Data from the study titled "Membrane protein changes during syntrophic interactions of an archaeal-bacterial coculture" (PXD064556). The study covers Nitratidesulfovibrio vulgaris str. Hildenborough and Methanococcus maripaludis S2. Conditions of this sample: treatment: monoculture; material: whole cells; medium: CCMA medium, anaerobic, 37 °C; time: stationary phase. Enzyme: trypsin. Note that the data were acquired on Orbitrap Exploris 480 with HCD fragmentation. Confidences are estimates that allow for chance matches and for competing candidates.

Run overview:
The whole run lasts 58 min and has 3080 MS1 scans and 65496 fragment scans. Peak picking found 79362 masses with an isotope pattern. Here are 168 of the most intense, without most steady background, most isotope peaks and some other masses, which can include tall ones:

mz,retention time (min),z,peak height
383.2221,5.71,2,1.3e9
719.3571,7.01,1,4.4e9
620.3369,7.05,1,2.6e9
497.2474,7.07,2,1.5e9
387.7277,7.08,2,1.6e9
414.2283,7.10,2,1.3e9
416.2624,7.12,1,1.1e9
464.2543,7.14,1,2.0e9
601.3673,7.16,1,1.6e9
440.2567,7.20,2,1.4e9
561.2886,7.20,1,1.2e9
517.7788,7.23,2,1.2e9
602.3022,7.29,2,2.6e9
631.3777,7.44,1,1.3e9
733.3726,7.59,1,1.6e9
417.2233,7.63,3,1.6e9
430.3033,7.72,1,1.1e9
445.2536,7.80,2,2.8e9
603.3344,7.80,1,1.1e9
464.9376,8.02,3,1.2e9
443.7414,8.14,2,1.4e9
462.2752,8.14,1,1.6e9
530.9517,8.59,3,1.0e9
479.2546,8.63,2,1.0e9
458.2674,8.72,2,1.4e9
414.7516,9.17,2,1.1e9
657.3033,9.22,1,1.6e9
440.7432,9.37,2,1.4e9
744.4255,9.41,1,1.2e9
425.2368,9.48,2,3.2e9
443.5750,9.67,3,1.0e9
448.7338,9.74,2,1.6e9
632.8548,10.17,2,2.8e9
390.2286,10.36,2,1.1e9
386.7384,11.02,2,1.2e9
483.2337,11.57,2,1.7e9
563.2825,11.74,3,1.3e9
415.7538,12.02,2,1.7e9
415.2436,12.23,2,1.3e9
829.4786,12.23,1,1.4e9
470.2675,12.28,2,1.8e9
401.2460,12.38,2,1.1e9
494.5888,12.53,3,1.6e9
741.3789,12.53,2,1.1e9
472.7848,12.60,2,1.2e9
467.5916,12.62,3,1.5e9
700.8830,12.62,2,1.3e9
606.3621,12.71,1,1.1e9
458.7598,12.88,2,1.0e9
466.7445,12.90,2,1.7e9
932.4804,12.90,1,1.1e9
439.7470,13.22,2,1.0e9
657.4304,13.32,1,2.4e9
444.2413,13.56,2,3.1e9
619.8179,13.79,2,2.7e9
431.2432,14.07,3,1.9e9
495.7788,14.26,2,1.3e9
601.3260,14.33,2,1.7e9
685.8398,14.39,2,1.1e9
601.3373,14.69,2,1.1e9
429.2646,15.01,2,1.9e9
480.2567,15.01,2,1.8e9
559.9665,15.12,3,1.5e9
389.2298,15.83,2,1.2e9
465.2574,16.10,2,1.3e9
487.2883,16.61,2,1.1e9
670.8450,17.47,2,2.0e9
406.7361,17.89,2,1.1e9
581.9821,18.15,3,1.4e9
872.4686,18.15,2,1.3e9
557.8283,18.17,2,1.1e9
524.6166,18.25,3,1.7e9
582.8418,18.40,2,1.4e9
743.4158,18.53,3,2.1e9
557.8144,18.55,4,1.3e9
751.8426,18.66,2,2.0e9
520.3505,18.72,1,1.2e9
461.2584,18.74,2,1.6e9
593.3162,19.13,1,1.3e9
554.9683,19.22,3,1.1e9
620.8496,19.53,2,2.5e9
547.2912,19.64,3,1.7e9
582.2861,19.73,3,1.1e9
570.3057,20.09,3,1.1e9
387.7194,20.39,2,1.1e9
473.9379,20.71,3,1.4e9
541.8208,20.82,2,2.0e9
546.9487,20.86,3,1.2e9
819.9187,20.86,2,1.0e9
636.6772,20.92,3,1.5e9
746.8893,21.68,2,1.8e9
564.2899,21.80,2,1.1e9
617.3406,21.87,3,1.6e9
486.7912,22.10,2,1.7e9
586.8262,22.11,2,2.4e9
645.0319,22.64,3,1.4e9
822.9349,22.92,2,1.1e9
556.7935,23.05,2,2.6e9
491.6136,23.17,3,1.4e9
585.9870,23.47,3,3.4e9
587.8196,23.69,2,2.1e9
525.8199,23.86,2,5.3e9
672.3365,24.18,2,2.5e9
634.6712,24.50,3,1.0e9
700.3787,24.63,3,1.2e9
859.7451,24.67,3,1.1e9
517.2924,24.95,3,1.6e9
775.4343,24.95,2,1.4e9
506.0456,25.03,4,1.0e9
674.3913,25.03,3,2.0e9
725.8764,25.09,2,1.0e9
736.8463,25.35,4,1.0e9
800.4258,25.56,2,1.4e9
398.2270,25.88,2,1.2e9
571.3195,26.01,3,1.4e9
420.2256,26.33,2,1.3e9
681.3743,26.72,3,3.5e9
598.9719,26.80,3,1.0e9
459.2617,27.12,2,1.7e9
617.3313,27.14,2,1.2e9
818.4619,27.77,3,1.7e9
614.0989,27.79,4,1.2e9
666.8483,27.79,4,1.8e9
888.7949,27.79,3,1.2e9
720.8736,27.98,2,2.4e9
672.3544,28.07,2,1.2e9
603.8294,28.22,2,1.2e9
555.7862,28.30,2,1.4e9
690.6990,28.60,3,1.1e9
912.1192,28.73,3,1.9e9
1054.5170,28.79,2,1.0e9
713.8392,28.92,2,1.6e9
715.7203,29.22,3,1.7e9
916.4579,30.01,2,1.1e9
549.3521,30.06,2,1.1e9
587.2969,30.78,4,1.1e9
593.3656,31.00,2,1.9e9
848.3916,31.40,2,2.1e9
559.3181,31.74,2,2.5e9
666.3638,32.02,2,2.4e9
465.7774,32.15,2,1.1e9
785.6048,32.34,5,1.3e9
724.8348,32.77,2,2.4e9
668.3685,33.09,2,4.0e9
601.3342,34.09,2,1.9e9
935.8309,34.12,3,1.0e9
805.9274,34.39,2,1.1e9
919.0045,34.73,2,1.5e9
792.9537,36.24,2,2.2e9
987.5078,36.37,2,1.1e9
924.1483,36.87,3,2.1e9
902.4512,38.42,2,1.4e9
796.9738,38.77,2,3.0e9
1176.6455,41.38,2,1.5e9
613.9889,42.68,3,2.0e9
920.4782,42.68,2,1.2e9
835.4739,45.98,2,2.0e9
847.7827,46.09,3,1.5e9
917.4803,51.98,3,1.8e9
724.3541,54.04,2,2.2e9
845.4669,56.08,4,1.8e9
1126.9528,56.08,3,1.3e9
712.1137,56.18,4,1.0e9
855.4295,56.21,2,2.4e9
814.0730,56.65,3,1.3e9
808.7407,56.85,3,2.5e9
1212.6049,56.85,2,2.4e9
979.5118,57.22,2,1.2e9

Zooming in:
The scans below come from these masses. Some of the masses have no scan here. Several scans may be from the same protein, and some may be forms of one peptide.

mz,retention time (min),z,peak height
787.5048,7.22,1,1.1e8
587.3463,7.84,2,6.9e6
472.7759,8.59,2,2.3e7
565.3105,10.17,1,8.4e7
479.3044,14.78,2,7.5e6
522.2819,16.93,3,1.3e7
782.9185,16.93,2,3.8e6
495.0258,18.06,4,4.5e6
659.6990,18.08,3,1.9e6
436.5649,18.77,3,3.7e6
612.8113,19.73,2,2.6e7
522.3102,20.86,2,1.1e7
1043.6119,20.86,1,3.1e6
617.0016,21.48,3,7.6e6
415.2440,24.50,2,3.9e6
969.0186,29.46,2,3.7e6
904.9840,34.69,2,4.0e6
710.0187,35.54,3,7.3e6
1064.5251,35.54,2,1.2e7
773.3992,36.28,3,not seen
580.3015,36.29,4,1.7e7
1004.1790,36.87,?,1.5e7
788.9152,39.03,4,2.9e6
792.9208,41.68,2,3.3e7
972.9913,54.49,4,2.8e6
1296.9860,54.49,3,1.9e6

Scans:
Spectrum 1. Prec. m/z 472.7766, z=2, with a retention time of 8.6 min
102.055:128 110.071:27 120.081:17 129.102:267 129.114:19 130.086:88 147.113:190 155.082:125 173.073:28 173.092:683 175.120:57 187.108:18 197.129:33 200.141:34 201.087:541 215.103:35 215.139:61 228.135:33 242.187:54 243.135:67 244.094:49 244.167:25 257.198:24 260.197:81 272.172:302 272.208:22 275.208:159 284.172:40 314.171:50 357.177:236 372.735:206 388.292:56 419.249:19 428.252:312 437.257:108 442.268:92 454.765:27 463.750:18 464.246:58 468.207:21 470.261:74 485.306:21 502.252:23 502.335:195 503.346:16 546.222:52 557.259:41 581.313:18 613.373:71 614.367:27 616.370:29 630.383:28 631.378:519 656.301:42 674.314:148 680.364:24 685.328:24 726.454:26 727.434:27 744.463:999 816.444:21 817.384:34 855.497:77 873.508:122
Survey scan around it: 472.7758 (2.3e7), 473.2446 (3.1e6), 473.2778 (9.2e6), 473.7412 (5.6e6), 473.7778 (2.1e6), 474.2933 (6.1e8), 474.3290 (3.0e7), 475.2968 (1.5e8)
Peak identities: 147.113 y1 +K; 275.208 y2 +K; 388.292 y3 +I; 502.335 y4 +N; 631.378 y5 +E; 744.463 y6 +I; 372.735 y6^2; 873.508 y7 +E; 437.257 y7^2; 201.087 b2 +AE; 314.171 b3 +I; 557.259 b5 +EN; 129.102 y1-18; 130.086 y1-17; 257.198 y2-18; 485.306 y4-17; 613.373 y5-18; 726.454 y6-18; 727.434 y6-17; 855.497 y7-18; 428.252 y7-18^2; 173.092 a2; 200.141 int NI-28; 215.139 int EI-28; 228.135 int NI; 242.187 int IK; 243.135 int EI; 244.094 int EN; 357.177 int IEN; 470.261 int IENI; 102.055 E immonium
Sequences that fit:
1) AEIENIKK 0.75
2) AELENIKK 0.25

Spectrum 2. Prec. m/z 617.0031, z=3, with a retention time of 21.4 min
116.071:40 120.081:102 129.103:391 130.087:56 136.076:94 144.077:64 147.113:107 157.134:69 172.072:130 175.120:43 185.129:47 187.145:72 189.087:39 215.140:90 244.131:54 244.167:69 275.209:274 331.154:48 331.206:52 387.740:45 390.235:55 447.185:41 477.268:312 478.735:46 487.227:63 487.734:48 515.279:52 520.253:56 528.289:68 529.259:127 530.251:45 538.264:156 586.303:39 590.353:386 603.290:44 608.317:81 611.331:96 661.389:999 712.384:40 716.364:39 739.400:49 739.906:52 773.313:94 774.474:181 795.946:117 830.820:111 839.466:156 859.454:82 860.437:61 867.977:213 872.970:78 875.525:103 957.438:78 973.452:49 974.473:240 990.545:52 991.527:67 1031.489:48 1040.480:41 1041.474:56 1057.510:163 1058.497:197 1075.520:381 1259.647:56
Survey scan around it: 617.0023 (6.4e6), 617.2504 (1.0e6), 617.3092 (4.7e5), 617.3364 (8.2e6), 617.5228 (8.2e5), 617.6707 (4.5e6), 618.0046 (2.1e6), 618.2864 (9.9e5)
Peak identities: 147.113 y1 +K; 275.209 y2 +K; 390.235 y3 +D; 477.268 y4 +S; 590.353 y5 +I; 661.389 y6 +A; 774.474 y7 +I; 387.740 y7^2; 875.525 y8 +T; 990.545 y9 +D; 739.400 y13^2; 795.946 y14^2 +I; 839.466 y15^2 +S; 867.977 y16^2 +G; 172.072 b2 +NG; 528.289 b5 +SIR; 974.473 b9; 487.734 b9^2; 1075.520 b10 +T; 538.264 b10^2; 1259.647 b12 +IA; 129.103 y1-18; 130.087 y1-17; 608.317 b6-17; 957.438 b9-17; 478.735 b9-18^2; 1057.510 b10-18; 1058.497 b10-17; 529.259 b10-18^2; 144.077 a2; 611.331 p-17^3; 157.134 int IA-28; 185.129 int IA; 187.145 int TI-28; 215.140 int TI; 244.131 int DK; 447.185 int PSFD; 120.081 F immonium; 739.906 y13^2 iso1
Sequences that fit:
1) NGSIRPSFDTIAISDKK 0.99

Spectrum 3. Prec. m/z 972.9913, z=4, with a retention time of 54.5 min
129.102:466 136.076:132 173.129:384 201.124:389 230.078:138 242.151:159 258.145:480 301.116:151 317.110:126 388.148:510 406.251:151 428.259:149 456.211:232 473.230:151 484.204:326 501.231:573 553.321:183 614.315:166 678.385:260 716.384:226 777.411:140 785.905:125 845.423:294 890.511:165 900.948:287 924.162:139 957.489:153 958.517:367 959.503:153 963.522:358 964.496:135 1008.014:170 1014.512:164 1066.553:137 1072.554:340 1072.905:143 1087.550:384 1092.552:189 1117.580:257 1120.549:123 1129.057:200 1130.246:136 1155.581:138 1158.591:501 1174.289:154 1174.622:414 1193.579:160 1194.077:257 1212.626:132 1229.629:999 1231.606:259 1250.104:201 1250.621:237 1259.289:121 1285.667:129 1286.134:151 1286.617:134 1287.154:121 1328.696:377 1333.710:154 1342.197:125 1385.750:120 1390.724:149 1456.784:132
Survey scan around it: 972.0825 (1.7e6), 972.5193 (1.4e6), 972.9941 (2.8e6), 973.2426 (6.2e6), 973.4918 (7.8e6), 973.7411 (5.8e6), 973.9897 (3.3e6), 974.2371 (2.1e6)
Peak identities: 406.251 y3 +MKK; 553.321 y4 +F; 716.384 y5 +Y; 845.423 y6 +E; 958.517 y7 +I; 1087.550 y8 +E; 1158.591 y9 +A; 1229.629 y10 +A; 1328.696 y11 +V; 785.905 y13^2 +NQ; 900.948 y15^2 +TE; 957.489 y16^2 +L; 1014.512 y17^2 +N; 1129.057 y19^2 +ND; 1193.579 y20^2 +E; 1250.104 y21^2 +L; 1092.552 y28^3; 1130.246 y29^3 +I; 1259.289 y33^3; 201.124 b2 +IS; 501.231 b5 +DNA; 614.315 b6 +I; 1390.724 b13; 129.102 y1-18; 1120.549 y19-17^2; 484.204 b5-17; 173.129 a2; 230.078 int DN; 242.151 int VAA; 301.116 int DNA; 317.110 int SDN; 388.148 int SDNA; 136.076 Y immonium; 1194.077 y20^2 iso1
Sequences that fit:
1) ISDNAIEYATKLALENDNLTENQVAAEIEYFMKK 0.99

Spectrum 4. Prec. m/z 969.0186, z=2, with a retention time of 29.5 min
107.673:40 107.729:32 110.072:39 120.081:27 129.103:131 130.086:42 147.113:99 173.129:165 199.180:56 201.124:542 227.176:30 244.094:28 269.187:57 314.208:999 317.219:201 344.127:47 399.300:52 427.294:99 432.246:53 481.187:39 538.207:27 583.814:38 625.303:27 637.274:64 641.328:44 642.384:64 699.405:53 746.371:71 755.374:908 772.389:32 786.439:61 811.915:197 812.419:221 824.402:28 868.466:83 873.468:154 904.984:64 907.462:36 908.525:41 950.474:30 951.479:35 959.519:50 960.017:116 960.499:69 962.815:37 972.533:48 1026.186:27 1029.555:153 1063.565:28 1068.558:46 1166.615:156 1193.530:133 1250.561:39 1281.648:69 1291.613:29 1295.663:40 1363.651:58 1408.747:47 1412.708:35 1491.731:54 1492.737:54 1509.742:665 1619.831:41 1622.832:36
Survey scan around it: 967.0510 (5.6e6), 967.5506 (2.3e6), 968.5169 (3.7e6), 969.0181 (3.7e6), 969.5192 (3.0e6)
Peak identities: 147.113 y1 +K; 317.219 y3 +GI; 432.246 y4 +D; 642.384 y6 +PL; 699.405 y7 +G; 786.439 y8 +S; 873.468 y9 +S; 972.533 y10 +V; 1029.555 y11 +G; 1166.615 y12 +H; 583.814 y12^2; 1281.648 y13 +D; 641.328 y13^2; 1509.742 y15 +PM; 755.374 y15^2; 1622.832 y16 +I; 811.915 y16^2; 868.466 y17^2 +I; 201.124 b2 +TV; 314.208 b3 +I; 427.294 b4 +I; 1063.565 b10; 129.103 y1-18; 130.086 y1-17; 1491.731 y15-18; 746.371 y15-18^2; 173.129 a2; 399.300 a4; 959.519 p-18^2; 199.180 int II-28; 227.176 int II; 344.127 int PMD; 481.187 int PMDH; 538.207 int PMDHG; 637.274 int PMDHGV; 110.072 H immonium; 812.419 y16^2 iso1; 960.017 p-18^2 iso1; 1492.737 y15-18 iso1
Sequences that fit:
1) TVIIPMDHGVSSGPLDGIK via the M+1 peak 0.90

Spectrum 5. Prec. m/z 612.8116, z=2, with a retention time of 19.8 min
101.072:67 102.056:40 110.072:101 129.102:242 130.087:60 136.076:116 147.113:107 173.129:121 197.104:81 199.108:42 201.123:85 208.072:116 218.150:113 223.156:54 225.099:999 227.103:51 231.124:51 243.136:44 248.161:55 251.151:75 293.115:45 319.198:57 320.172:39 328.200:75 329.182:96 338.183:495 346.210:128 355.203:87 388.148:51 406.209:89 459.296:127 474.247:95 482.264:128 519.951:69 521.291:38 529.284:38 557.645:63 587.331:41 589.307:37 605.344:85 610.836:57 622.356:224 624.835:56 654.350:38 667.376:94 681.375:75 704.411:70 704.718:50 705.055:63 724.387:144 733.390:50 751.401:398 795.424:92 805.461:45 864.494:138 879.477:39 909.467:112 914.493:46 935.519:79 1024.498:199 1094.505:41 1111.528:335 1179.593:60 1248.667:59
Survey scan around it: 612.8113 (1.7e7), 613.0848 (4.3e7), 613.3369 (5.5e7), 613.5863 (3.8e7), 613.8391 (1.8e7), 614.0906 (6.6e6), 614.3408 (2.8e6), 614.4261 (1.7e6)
Peak identities: 147.113 y1 +K; 248.161 y2 +T; 319.198 y3 +A; 482.264 y4 +Y; 724.387 y6 +IE; 795.424 y7 +A; 909.467 y8 +N; 1024.498 y9 +D; 1111.528 y10 +S; 201.123 b2 +IS; 129.102 y1-18; 130.087 y1-17; 1094.505 y10-17; 173.129 a2; 388.148 int SDNA; 102.056 E immonium; 136.076 Y immonium
Sequences that fit:
1) ISDNAIEYATK 0.99

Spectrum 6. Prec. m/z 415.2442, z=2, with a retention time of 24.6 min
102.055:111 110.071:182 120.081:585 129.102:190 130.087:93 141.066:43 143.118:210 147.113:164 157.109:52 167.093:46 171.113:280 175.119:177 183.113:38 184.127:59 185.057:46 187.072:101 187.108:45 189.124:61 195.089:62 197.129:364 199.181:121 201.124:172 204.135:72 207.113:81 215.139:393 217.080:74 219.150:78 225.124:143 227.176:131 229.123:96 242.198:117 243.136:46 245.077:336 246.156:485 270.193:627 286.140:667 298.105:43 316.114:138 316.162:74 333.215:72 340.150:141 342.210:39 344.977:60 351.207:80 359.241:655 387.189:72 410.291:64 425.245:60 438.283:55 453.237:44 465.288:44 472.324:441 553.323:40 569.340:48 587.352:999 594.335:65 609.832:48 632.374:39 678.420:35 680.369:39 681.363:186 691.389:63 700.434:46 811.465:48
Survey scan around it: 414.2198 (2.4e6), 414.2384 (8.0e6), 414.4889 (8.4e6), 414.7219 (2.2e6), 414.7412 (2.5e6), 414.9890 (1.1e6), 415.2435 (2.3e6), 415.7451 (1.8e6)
Peak identities: 175.119 y1 +R; 246.156 y2 +A; 359.241 y3 +I; 472.324 y4 +L; 587.352 y5 +D; 700.434 y6 +L; 243.136 b2 +EL; 157.109 y1-18; 342.210 y3-17; 569.340 y5-18; 225.124 b2-18; 340.150 b3-18; 453.237 b4-18; 102.055 a1; 215.139 a2
Sequences that fit:
1) ELDLIAR 0.50
2) EIDLIAR 0.50

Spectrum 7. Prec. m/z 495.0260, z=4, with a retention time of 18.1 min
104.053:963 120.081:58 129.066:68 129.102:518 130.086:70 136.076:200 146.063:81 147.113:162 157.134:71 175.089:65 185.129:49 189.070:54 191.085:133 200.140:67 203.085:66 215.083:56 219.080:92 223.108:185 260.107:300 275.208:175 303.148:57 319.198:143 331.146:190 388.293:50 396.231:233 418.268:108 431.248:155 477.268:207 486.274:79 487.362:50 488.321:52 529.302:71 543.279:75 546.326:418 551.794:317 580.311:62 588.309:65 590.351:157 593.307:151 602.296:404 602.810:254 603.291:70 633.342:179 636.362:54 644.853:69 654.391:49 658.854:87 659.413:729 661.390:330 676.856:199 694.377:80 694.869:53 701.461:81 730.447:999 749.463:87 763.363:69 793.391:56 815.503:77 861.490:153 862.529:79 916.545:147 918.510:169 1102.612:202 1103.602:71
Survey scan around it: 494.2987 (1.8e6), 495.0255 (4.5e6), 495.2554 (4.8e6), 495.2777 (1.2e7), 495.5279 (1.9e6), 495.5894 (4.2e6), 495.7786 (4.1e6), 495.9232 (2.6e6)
Relative to scan 2, the neutral mass is about 128.09 Da heavier. Recurring here: that scan's y1, y2, y4, y5 and y6.
Peak identities: 147.113 y1 +K; 275.208 y2 +K; 477.268 y4 +SD; 590.351 y5 +I; 661.390 y6 +A; 551.794 b10^2; 658.854 b12^2 +TI; 694.377 b13^2 +A; 129.102 y1-18; 130.086 y1-17; 543.279 b10-17^2; 593.307 b11-18^2; 120.081 F immonium
Sequences that fit:
1) KNGSIRPSFDTIAISDKK 0.90

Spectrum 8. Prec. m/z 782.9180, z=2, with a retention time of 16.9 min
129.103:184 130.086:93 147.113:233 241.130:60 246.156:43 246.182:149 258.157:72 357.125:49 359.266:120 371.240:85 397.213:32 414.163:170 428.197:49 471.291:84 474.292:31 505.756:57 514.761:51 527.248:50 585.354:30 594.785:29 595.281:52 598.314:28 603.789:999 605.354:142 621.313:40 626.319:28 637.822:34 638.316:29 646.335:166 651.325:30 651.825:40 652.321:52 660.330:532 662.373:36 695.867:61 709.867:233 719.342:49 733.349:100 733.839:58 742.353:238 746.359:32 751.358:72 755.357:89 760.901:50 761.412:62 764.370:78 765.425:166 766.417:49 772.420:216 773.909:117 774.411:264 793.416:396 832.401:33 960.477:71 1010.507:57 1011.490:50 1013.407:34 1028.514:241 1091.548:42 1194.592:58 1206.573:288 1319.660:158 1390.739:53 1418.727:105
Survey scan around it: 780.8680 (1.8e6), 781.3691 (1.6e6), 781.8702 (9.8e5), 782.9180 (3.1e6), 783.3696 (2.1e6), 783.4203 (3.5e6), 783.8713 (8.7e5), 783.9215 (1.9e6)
Peak identities: 147.113 y1 +K; 246.182 y2 +V; 359.266 y3 +L; 474.292 y4 +D; 772.420 y7 +PSN; 960.477 y9 +GM; 1194.592 y11 +PH; 258.157 b2 +TR; 371.240 b3 +L; 605.354 b5 +PH; 662.373 b6 +G; 793.416 b7 +M; 397.213 b7^2; 1091.548 b10 +PSN; 1206.573 b11 +D; 603.789 b11^2; 1319.660 b12 +L; 660.330 b12^2; 1418.727 b13 +V; 709.867 b13^2; 129.103 y1-18; 130.086 y1-17; 241.130 b2-17; 594.785 b11-18^2; 595.281 b11-17^2; 651.325 b12-18^2; 651.825 b12-17^2; 765.425 a7; 773.909 p-18^2; 774.411 p-17^2; 414.163 int PSND; 527.248 int PSNDL; 626.319 int PSNDLV; 652.321 b12-17^2 iso1
Sequences that fit:
1) TRLPHGMPSNDLVK 0.50
2) TRLPHGMPSNDIVK 0.50

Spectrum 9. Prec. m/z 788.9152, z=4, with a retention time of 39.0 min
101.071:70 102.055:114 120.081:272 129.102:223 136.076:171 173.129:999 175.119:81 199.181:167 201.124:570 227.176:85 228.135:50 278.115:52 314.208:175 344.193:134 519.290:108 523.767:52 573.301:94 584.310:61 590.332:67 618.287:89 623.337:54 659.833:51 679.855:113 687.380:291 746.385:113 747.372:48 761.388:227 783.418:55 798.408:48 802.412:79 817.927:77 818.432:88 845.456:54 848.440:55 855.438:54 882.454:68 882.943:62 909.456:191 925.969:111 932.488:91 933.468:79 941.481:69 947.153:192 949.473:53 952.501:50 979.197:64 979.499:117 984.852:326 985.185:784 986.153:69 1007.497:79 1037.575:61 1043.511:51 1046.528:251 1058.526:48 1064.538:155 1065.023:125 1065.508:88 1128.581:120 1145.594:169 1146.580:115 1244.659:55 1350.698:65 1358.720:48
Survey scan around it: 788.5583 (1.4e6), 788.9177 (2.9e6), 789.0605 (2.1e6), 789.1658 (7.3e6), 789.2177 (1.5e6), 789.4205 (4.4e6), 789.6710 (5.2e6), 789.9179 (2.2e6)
Peak identities: 175.119 y1 +R; 618.287 y5; 746.385 y6 +K; 845.456 y7 +V; 932.488 y8 +S; 1046.528 y9 +N; 523.767 y9^2; 1145.594 y10 +V; 573.301 y10^2; 1244.659 y11 +V; 1358.720 y12 +N; 679.855 y12^2; 761.388 y13^2 +Y; 817.927 y14^2 +I; 882.454 y15^2 +E; 925.969 y16^2 +S; 1007.497 y17^2 +Y; 1064.538 y18^2 +N; 1128.581 y19^2 +K; 909.456 y23^3; 947.153 y24^3 +L; 984.852 y25^3 +I; 201.124 b2 +TV; 314.208 b3 +I; 173.129 a2; 199.181 int IL-28; 227.176 int IL; 228.135 int LN; 278.115 int NY; 102.055 E immonium; 136.076 Y immonium; 818.432 y14^2 iso1; 985.185 y25^3 iso1
Sequences that fit:
1) TVILNENIKNYSEIYNVVNSVKNEAER 0.99

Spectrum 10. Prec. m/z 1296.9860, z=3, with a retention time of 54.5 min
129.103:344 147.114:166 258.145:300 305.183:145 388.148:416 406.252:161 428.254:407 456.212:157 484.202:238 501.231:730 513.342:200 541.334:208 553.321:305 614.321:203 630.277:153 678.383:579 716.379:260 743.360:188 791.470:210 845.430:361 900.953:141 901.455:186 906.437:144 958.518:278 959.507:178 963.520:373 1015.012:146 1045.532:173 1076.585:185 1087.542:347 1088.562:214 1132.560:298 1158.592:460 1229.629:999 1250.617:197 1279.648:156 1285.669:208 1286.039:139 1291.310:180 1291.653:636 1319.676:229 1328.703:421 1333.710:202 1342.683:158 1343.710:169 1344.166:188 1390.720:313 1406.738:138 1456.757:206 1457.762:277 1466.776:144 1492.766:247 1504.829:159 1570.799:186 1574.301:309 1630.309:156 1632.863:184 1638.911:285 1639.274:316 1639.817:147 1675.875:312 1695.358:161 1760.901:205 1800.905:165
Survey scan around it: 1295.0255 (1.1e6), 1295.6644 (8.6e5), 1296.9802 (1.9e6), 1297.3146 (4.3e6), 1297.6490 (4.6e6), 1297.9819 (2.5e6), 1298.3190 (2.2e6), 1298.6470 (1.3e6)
Same neutral mass as scan 3, in a different charge state and at about the same time. Shared peaks include that scan's y5, y6, y7, y8, y9, y10, y11 and y15^2.
Peak identities: 147.114 y1 +K; 406.252 y3 +MK; 553.321 y4 +F; 716.379 y5 +Y; 845.430 y6 +E; 958.518 y7 +I; 1087.542 y8 +E; 1158.592 y9 +A; 1229.629 y10 +A; 1328.703 y11 +V; 1456.757 y12 +Q; 1570.799 y13 +N; 1800.905 y15 +TE; 900.953 y15^2; 501.231 b5; 614.321 b6 +I; 743.360 b7 +E; 906.437 b8 +Y; 1319.676 b12; 1390.720 b13 +A; 1632.863 b15 +LE; 129.103 y1-18; 484.202 b5-17; 1291.310 p-17^3; 388.148 int SDNA; 901.455 y15^2 iso1; 1291.653 p-17^3 iso1; 1457.762 y12 iso1
Sequences that fit:
1) ISDNAIEYATKLALENDNLTENQVAAEIEYFMKK 0.99

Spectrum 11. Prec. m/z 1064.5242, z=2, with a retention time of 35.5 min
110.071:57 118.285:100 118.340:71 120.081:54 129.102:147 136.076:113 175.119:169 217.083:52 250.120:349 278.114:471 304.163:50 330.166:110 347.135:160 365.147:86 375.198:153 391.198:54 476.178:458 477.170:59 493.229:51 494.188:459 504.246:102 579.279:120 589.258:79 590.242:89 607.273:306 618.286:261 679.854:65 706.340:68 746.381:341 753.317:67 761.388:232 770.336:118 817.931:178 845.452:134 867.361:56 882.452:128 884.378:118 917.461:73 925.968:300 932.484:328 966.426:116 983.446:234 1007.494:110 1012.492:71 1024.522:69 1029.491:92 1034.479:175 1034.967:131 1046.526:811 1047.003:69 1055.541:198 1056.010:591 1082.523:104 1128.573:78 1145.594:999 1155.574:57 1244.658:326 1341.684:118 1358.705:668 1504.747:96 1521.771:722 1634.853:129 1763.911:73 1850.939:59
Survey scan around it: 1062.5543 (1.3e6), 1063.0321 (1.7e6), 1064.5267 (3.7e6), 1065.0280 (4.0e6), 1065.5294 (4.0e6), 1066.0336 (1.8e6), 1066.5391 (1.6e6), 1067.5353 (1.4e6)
Against scan 9, this peptide measures about 1024.60 Da lighter. The peaks in common include that scan's y11, y12, y12^2, y13^2, y14^2, y15^2, y16^2 and y17^2.
Peak identities: 175.119 y1 +R; 304.163 y2 +E; 375.198 y3 +A; 504.246 y4 +E; 618.286 y5 +N; 746.381 y6 +K; 845.452 y7 +V; 932.484 y8 +S; 1046.526 y9 +N; 1145.594 y10 +V; 1244.658 y11 +V; 1358.705 y12 +N; 679.854 y12^2; 1521.771 y13 +Y; 761.388 y13^2; 1634.853 y14 +I; 817.931 y14^2; 1763.911 y15 +E; 882.452 y15^2; 1850.939 y16 +S; 925.968 y16^2; 1007.494 y17^2 +Y; 278.114 b2 +NY; 365.147 b3 +S; 494.188 b4 +E; 607.273 b5 +I; 770.336 b6 +Y; 884.378 b7 +N; 983.446 b8 +V; 1082.523 b9 +V; 1029.491 y9-17; 1128.573 y10-17; 1341.684 y12-17; 1504.747 y13-17; 917.461 y16-17^2; 347.135 b3-18; 476.178 b4-18; 589.258 b5-18; 590.242 b5-17; 753.317 b6-17; 867.361 b7-17; 966.426 b8-17; 250.120 a2; 579.279 a5; 1056.010 p-17^2; 217.083 int SE; 330.166 int SEI; 391.198 int IYN; 493.229 int YSEI; 136.076 Y immonium
Sequences that fit:
1) NYSEIYNVVNSVKNEAER 0.99

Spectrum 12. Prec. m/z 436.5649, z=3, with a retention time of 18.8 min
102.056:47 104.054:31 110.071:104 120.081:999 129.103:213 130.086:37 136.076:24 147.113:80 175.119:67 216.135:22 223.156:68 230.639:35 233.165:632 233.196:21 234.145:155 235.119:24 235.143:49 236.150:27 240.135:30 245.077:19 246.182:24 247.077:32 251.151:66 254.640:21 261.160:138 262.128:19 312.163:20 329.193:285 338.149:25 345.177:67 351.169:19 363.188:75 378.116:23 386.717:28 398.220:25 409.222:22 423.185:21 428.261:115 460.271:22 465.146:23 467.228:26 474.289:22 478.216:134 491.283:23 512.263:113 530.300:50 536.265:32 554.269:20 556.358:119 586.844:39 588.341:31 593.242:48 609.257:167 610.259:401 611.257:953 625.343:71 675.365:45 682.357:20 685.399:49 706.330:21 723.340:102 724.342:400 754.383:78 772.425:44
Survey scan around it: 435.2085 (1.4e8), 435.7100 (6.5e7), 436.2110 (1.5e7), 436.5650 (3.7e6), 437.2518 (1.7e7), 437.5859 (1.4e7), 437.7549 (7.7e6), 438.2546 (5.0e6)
Peak identities: 147.113 y1 +K; 246.182 y2 +V; 474.289 y4 +DL; 588.341 y5 +N; 675.365 y6 +S; 772.425 y7 +P; 386.717 y7^2; 536.265 b5; 129.103 y1-18; 130.086 y1-17; 104.054 M immonium; 110.071 H immonium
Sequences that fit:
1) LPHGMPSNDLVK 0.45
2) LPHGMPSNDIVK 0.45
Looks chimeric with: HIFNLEKVPGR (3+, m/z 437.25): 175.119 y1; 251.151 b2; 329.193 y3; 398.220 b3; 428.261 y4; 512.263 b4; 556.358 y5; 625.343 b5; 685.399 y6

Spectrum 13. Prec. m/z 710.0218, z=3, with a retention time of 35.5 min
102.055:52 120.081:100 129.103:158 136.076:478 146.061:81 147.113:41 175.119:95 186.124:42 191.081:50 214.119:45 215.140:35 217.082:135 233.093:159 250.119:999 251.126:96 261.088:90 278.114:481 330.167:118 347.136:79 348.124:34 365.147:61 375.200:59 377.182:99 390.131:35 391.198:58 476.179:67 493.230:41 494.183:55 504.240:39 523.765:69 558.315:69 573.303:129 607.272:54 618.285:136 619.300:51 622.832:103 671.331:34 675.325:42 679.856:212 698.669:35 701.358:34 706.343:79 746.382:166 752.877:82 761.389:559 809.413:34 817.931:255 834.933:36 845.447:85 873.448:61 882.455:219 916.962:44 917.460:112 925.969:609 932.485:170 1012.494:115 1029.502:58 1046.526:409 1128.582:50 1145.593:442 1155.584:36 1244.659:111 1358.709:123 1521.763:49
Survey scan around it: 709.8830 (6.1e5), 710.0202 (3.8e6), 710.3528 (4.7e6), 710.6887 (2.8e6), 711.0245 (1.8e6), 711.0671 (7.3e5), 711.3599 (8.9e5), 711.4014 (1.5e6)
Same neutral mass as scan 11, at another charge and at about the same time. Shared peaks include that scan's y11, y12, y12^2, y13, y13^2, y14^2, y15^2 and y16^2.
Peak identities: 175.119 y1 +R; 375.200 y3 +AE; 504.240 y4 +E; 618.285 y5 +N; 746.382 y6 +K; 845.447 y7 +V; 932.485 y8 +S; 1046.526 y9 +N; 523.765 y9^2; 1145.593 y10 +V; 573.303 y10^2; 1244.659 y11 +V; 622.832 y11^2; 1358.709 y12 +N; 679.856 y12^2; 1521.763 y13 +Y; 761.389 y13^2; 817.931 y14^2 +I; 882.455 y15^2 +E; 925.969 y16^2 +S; 278.114 b2 +NY; 365.147 b3 +S; 494.183 b4 +E; 607.272 b5 +I; 1029.502 y9-17; 1128.582 y10-17; 752.877 y13-17^2; 809.413 y14-17^2; 873.448 y15-18^2; 916.962 y16-18^2; 917.460 y16-17^2; 261.088 b2-17; 347.136 b3-18; 348.124 b3-17; 476.179 b4-18; 250.119 a2; 186.124 int NV-28; 214.119 int NV; 217.082 int SE; 330.167 int SEI; 377.182 int YNV; 391.198 int IYN; 493.230 int YSEI; 102.055 E immonium; 136.076 Y immonium
Sequences that fit:
1) NYSEIYNVVNSVKNEAER 0.99

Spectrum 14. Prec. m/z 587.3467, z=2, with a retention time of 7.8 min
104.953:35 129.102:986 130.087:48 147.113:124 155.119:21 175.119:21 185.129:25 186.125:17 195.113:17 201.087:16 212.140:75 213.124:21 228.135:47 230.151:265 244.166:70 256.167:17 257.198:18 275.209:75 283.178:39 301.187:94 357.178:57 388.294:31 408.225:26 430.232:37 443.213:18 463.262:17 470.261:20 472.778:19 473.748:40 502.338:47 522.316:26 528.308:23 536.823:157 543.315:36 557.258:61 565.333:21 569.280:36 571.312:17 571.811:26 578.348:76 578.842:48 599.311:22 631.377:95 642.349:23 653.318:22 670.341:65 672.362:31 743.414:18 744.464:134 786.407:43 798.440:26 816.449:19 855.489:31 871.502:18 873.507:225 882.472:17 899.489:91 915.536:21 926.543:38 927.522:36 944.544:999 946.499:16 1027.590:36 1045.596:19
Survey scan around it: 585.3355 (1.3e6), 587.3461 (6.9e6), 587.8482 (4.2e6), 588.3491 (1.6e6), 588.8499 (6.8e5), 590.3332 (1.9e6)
Peak identities: 147.113 y1 +K; 275.209 y2 +K; 388.294 y3 +I; 502.338 y4 +N; 631.377 y5 +E; 744.464 y6 +I; 873.507 y7 +E; 944.544 y8 +A; 472.778 y8^2; 536.823 y9^2 +K; 230.151 b2 +TK; 301.187 b3 +A; 430.232 b4 +E; 543.315 b5 +I; 672.362 b6 +E; 786.407 b7 +N; 899.489 b8 +I; 1027.590 b9 +K; 129.102 y1-18; 130.087 y1-17; 257.198 y2-18; 855.489 y7-18; 926.543 y8-18; 927.522 y8-17; 528.308 y9-17^2; 212.140 b2-18; 213.124 b2-17; 283.178 b3-18; 578.348 p-18^2; 201.087 int AE; 228.135 int NI; 357.178 int IEN; 443.213 int AEIE; 470.261 int IENI
Sequences that fit:
1) TKAEIENIKK 0.75
2) TKAELENIKK 0.25

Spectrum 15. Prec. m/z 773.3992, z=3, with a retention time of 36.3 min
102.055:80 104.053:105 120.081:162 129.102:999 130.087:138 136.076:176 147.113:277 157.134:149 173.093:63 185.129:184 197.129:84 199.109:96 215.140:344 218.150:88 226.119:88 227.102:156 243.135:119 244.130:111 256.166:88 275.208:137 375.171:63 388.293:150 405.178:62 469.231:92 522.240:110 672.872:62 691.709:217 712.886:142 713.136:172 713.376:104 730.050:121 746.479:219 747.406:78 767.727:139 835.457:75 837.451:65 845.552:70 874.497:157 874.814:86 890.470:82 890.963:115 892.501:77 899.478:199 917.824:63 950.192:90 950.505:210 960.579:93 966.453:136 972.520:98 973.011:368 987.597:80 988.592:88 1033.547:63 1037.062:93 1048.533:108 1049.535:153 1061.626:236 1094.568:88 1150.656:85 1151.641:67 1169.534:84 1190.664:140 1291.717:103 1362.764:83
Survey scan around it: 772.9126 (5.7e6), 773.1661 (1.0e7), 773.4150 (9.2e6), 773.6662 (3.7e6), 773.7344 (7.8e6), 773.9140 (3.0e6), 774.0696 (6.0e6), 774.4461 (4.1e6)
Peak identities: 147.113 y1 +K; 275.208 y2 +K; 388.293 y3 +I; 874.497 y7; 987.597 y8 +L; 1150.656 y9 +Y; 972.520 y15^2; 375.171 b3 +MDK; 522.240 b4 +F; 129.102 y1-18; 130.087 y1-17; 890.470 y14-17^2; 767.727 p-17^3; 405.178 int FQE; 102.055 E immonium; 104.053 M immonium; 120.081 F immonium; 136.076 Y immonium; 988.592 y8 iso1
Sequences that fit:
1) MDKFQEFLEYLKENDIKK 0.90

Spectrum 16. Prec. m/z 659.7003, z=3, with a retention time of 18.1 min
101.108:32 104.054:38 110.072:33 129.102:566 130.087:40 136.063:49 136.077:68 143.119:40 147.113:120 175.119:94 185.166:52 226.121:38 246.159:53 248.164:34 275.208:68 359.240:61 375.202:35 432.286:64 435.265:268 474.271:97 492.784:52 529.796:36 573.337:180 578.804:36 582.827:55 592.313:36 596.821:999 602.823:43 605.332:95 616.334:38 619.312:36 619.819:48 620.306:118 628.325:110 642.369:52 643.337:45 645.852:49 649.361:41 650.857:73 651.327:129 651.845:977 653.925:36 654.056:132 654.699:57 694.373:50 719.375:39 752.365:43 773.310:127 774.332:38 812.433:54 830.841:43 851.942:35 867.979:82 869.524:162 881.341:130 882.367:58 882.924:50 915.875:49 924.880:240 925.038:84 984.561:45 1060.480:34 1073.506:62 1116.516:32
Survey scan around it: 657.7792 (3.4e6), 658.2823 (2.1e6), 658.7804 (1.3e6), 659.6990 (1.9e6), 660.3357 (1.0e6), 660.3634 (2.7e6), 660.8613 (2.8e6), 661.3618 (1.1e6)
The same neutral mass as scan 7, in a different charge state and at about the same time. The peaks in common include that scan's b13^2, y1 and y2.
Peak identities: 147.113 y1 +K; 275.208 y2 +K; 867.979 y16^2; 694.373 b13^2; 851.942 b16^2 +ISD; 129.102 y1-18; 130.087 y1-17; 226.121 b2-17; 101.108 a1
Sequences that fit:
1) KNGSIRPSFDTIAISDKK 0.60
2) something unlisted 0.40

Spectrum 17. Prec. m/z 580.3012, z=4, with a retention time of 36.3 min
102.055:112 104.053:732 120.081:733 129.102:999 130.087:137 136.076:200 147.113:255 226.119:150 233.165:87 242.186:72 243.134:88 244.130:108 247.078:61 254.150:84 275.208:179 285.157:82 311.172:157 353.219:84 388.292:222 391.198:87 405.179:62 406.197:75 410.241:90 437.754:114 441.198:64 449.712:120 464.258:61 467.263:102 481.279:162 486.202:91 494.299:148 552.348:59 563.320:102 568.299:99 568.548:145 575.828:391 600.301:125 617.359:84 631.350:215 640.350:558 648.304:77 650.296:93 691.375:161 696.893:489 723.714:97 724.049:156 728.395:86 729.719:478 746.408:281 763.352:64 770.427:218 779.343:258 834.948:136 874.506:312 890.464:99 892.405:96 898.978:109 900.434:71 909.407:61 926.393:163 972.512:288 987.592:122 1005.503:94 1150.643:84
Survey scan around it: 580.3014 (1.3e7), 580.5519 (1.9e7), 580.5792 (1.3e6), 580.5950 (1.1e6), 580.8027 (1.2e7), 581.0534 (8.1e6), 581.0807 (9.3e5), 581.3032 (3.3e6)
The same neutral mass as scan 15, at another charge and at about the same time. Recurring here: that scan's y1, y2, y3, y7, y8, y9 and y15^2.
Peak identities: 147.113 y1 +K; 275.208 y2 +K; 388.292 y3 +I; 617.359 y5 +ND; 746.408 y6 +E; 874.506 y7 +K; 437.754 y7^2; 987.592 y8 +L; 494.299 y8^2; 1150.643 y9 +Y; 575.828 y9^2; 640.350 y10^2 +E; 696.893 y11^2 +L; 770.427 y12^2 +F; 834.948 y13^2 +E; 898.978 y14^2 +Q; 972.512 y15^2 +F; 691.375 y16^3 +K; 729.719 y17^3 +D; 247.078 b2 +MD; 650.296 b5 +KFQ; 779.343 b6 +E; 129.102 y1-18; 130.087 y1-17; 728.395 y6-18; 631.350 y10-18^2; 890.464 y14-17^2; 242.186 int LK; 243.134 int LE; 244.130 int DK; 391.198 int DKF; 405.179 int FQE; 406.197 int LEY; 102.055 E immonium; 104.053 M immonium; 120.081 F immonium; 136.076 Y immonium
Sequences that fit:
1) MDKFQEFLEYLKENDIKK 0.99

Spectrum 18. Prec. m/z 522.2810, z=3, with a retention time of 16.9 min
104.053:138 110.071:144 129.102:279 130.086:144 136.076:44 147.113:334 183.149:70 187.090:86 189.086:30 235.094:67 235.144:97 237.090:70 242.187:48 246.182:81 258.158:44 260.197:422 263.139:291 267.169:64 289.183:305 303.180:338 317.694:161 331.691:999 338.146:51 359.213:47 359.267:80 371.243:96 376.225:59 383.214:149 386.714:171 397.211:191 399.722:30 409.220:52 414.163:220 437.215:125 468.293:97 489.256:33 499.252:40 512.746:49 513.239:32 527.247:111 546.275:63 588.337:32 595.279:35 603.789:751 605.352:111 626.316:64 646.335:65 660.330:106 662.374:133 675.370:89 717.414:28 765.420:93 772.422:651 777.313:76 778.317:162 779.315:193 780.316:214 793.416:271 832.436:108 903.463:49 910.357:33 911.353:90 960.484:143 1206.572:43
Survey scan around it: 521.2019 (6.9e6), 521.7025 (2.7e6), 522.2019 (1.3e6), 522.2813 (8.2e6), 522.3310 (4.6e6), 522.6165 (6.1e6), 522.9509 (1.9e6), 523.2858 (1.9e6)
Peak identities: 147.113 y1 +K; 246.182 y2 +V; 359.267 y3 +L; 588.337 y5 +ND; 675.370 y6 +S; 772.422 y7 +P; 386.714 y7^2; 903.463 y8 +M; 960.484 y9 +G; 258.158 b2 +TR; 371.243 b3 +L; 468.293 b4 +P; 605.352 b5 +H; 303.180 b5^2; 662.374 b6 +G; 331.691 b6^2; 793.416 b7 +M; 397.211 b7^2; 489.256 b9^2 +PS; 546.275 b10^2 +N; 1206.572 b11 +D; 603.789 b11^2; 660.330 b12^2 +L; 129.102 y1-18; 130.086 y1-17; 595.279 b11-17^2; 765.420 a7; 414.163 int PSND; 527.247 int PSNDL; 626.316 int PSNDLV; 104.053 M immonium; 110.071 H immonium
Sequences that fit:
1) TRLPHGMPSNDLVK 0.50
2) TRLPHGMPSNDIVK 0.50

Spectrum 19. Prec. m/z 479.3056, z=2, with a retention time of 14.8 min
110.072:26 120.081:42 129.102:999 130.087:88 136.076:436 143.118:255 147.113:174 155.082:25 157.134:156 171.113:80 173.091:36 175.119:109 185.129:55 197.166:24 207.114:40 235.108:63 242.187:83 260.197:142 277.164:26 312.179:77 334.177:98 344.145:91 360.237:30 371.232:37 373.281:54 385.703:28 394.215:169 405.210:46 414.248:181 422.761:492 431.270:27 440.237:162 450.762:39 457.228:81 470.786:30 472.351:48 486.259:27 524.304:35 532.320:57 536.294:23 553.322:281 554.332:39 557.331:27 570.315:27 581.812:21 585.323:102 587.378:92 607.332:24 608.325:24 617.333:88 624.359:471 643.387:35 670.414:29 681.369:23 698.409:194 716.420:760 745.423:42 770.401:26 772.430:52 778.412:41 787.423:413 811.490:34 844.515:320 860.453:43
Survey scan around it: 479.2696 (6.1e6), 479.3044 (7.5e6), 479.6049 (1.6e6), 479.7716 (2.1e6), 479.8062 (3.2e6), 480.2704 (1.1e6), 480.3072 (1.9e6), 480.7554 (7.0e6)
Peak identities: 147.113 y1 +K; 260.197 y2 +L; 373.281 y3 +I; 472.351 y4 +V; 587.378 y5 +D; 716.420 y6 +E; 844.515 y7 +K; 422.761 y7^2; 242.187 b2 +IK; 371.232 b3 +E; 486.259 b4 +D; 585.323 b5 +V; 698.409 b6 +I; 811.490 b7 +L; 129.102 y1-18; 130.087 y1-17; 414.248 y7-17^2; 557.331 a5; 670.414 a6; 470.786 p-17^2; 344.145 int EDV; 457.228 int EDVI
Sequences that fit:
1) IKEDVILK 0.99

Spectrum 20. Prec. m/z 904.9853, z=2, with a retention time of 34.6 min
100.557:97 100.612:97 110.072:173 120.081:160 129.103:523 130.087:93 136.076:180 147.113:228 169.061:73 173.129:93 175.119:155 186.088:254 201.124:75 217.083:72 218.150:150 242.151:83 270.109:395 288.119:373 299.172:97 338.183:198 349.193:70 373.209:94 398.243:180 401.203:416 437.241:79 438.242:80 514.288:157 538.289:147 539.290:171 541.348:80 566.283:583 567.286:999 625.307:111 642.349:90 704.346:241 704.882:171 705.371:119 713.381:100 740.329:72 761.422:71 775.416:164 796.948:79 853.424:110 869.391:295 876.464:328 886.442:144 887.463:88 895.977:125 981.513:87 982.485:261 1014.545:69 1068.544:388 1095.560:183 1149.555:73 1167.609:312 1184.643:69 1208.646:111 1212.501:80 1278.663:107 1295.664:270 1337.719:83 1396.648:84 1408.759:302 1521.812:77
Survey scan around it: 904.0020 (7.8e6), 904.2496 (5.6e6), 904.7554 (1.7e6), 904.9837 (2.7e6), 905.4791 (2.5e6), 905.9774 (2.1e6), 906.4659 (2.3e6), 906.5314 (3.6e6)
Peak identities: 147.113 y1 +K; 218.150 y2 +A; 349.193 y3 +M; 625.307 y5 +FE; 740.329 y6 +D; 853.424 y7 +L; 981.513 y8 +K; 1068.544 y9 +S; 1167.609 y10 +V; 1295.664 y11 +Q; 1408.759 y12 +L; 704.882 y12^2; 1521.812 y13 +I; 761.422 y13^2; 796.948 y14^2 +A; 217.083 b2 +DT; 288.119 b3 +A; 401.203 b4 +I; 514.288 b5 +L; 642.349 b6 +Q; 1184.643 b11; 129.103 y1-18; 130.087 y1-17; 201.124 y2-17; 1278.663 y11-17; 270.109 b3-18; 373.209 a4; 895.977 p-18^2; 242.151 int LQ; 120.081 F immonium
Sequences that fit:
1) DTAILQVSKLDFEMAK 0.99

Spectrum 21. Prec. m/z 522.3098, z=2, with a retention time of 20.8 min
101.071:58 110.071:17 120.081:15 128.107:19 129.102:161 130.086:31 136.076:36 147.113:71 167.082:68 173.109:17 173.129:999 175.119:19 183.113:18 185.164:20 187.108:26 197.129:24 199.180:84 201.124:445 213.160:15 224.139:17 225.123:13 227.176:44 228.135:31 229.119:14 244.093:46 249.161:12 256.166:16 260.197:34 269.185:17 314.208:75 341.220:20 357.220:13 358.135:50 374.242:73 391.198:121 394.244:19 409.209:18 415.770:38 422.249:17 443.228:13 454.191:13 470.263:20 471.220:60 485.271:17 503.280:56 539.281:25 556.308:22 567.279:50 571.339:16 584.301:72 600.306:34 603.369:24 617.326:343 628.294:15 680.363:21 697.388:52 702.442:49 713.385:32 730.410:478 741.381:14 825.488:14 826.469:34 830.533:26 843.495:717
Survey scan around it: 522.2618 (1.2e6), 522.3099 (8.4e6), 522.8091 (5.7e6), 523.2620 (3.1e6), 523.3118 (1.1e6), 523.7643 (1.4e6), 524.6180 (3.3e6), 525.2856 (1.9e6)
Peak identities: 147.113 y1 +K; 260.197 y2 +I; 374.242 y3 +N; 503.280 y4 +E; 617.326 y5 +N; 730.410 y6 +L; 843.495 y7 +I; 422.249 y7^2; 201.124 b2 +TV; 314.208 b3 +I; 129.102 y1-18; 130.086 y1-17; 485.271 y4-18; 713.385 y6-17; 825.488 y7-18; 826.469 y7-17; 183.113 b2-18; 173.129 a2; 185.164 int VI-28; 199.180 int IL-28; 213.160 int VI; 227.176 int IL; 228.135 int LN; 244.093 int NE; 341.220 int ILN; 358.135 int NEN; 470.263 int ILNE; 471.220 int LNEN
Sequences that fit:
1) TVILNENIK 0.99

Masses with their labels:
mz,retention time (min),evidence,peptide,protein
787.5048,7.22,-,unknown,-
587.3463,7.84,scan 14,TKAEIENIKK (I or L uncertain),Metallopeptidase family M24:Xaa-Pro dipeptidase/Xaa-Pro aminopeptidase (Q6LXY9)
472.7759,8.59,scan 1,AEIENIKK (I or L uncertain),Metallopeptidase family M24:Xaa-Pro dipeptidase/Xaa-Pro aminopeptidase (Q6LXY9)
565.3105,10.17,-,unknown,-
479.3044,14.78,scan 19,IKEDVILK,Metallopeptidase family M24:Xaa-Pro dipeptidase/Xaa-Pro aminopeptidase (Q6LXY9)
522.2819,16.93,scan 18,TRLPHGMPSNDLVK (I or L uncertain),Metallopeptidase family M24:Xaa-Pro dipeptidase/Xaa-Pro aminopeptidase (Q6LXY9)
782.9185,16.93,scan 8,TRLPHGMPSNDLVK (I or L uncertain),Metallopeptidase family M24:Xaa-Pro dipeptidase/Xaa-Pro aminopeptidase (Q6LXY9)
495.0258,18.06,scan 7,KNGSIRPSFDTIAISDKK,Metallopeptidase family M24:Xaa-Pro dipeptidase/Xaa-Pro aminopeptidase (Q6LXY9)
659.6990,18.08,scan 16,KNGSIRPSFDTIAISDKK (uncertain),"Metallopeptidase family M24:Xaa-Pro dipeptidase/Xaa-Pro aminopeptidase (Q6LXY9), if the peptide is right"
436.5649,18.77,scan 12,LPHGMPSNDLVK (I or L uncertain),Metallopeptidase family M24:Xaa-Pro dipeptidase/Xaa-Pro aminopeptidase (Q6LXY9)
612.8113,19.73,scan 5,ISDNAIEYATK,Metallopeptidase family M24:Xaa-Pro dipeptidase/Xaa-Pro aminopeptidase (Q6LXY9)
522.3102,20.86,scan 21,TVILNENIK,Metallopeptidase family M24:Xaa-Pro dipeptidase/Xaa-Pro aminopeptidase (Q6LXY9)
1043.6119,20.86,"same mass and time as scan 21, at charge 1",TVILNENIK,Metallopeptidase family M24:Xaa-Pro dipeptidase/Xaa-Pro aminopeptidase (Q6LXY9)
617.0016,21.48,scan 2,NGSIRPSFDTIAISDKK,Metallopeptidase family M24:Xaa-Pro dipeptidase/Xaa-Pro aminopeptidase (Q6LXY9)
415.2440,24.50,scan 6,ELDLIAR (I or L uncertain),Metallopeptidase family M24:Xaa-Pro dipeptidase/Xaa-Pro aminopeptidase (Q6LXY9)
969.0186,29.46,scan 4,TVIIPMDHGVSSGPLDGIK via the M+1 peak,aroA'
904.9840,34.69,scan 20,DTAILQVSKLDFEMAK,Metallopeptidase family M24:Xaa-Pro dipeptidase/Xaa-Pro aminopeptidase (Q6LXY9)
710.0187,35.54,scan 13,NYSEIYNVVNSVKNEAER,Metallopeptidase family M24:Xaa-Pro dipeptidase/Xaa-Pro aminopeptidase (Q6LXY9)
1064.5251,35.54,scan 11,NYSEIYNVVNSVKNEAER,Metallopeptidase family M24:Xaa-Pro dipeptidase/Xaa-Pro aminopeptidase (Q6LXY9)
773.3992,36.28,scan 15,MDKFQEFLEYLKENDIKK,Metallopeptidase family M24:Xaa-Pro dipeptidase/Xaa-Pro aminopeptidase (Q6LXY9)
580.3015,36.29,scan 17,MDKFQEFLEYLKENDIKK,Metallopeptidase family M24:Xaa-Pro dipeptidase/Xaa-Pro aminopeptidase (Q6LXY9)
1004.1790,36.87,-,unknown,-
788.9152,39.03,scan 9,TVILNENIKNYSEIYNVVNSVKNEAER,Metallopeptidase family M24:Xaa-Pro dipeptidase/Xaa-Pro aminopeptidase (Q6LXY9)
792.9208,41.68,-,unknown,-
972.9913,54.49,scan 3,ISDNAIEYATKLALENDNLTENQVAAEIEYFMKK,Metallopeptidase family M24:Xaa-Pro dipeptidase/Xaa-Pro aminopeptidase (Q6LXY9)
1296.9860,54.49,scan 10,ISDNAIEYATKLALENDNLTENQVAAEIEYFMKK,Metallopeptidase family M24:Xaa-Pro dipeptidase/Xaa-Pro aminopeptidase (Q6LXY9)

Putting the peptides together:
- Scans 1, 2, 3, 5, 6, 7, 8, 9, 10, 11, 12, 13, 14, 15, 17, 18, 19, 20 and 21: 15 peptides of Metallopeptidase family M24:Xaa-Pro dipeptidase/Xaa-Pro aminopeptidase (MMP1204, Q6LXY9). These scans cover residues 1-18, 48-63, 118-127, 131-195, 216-242, 252-258 and 290-297 of its 339 residues. Scan 16 may belong here too.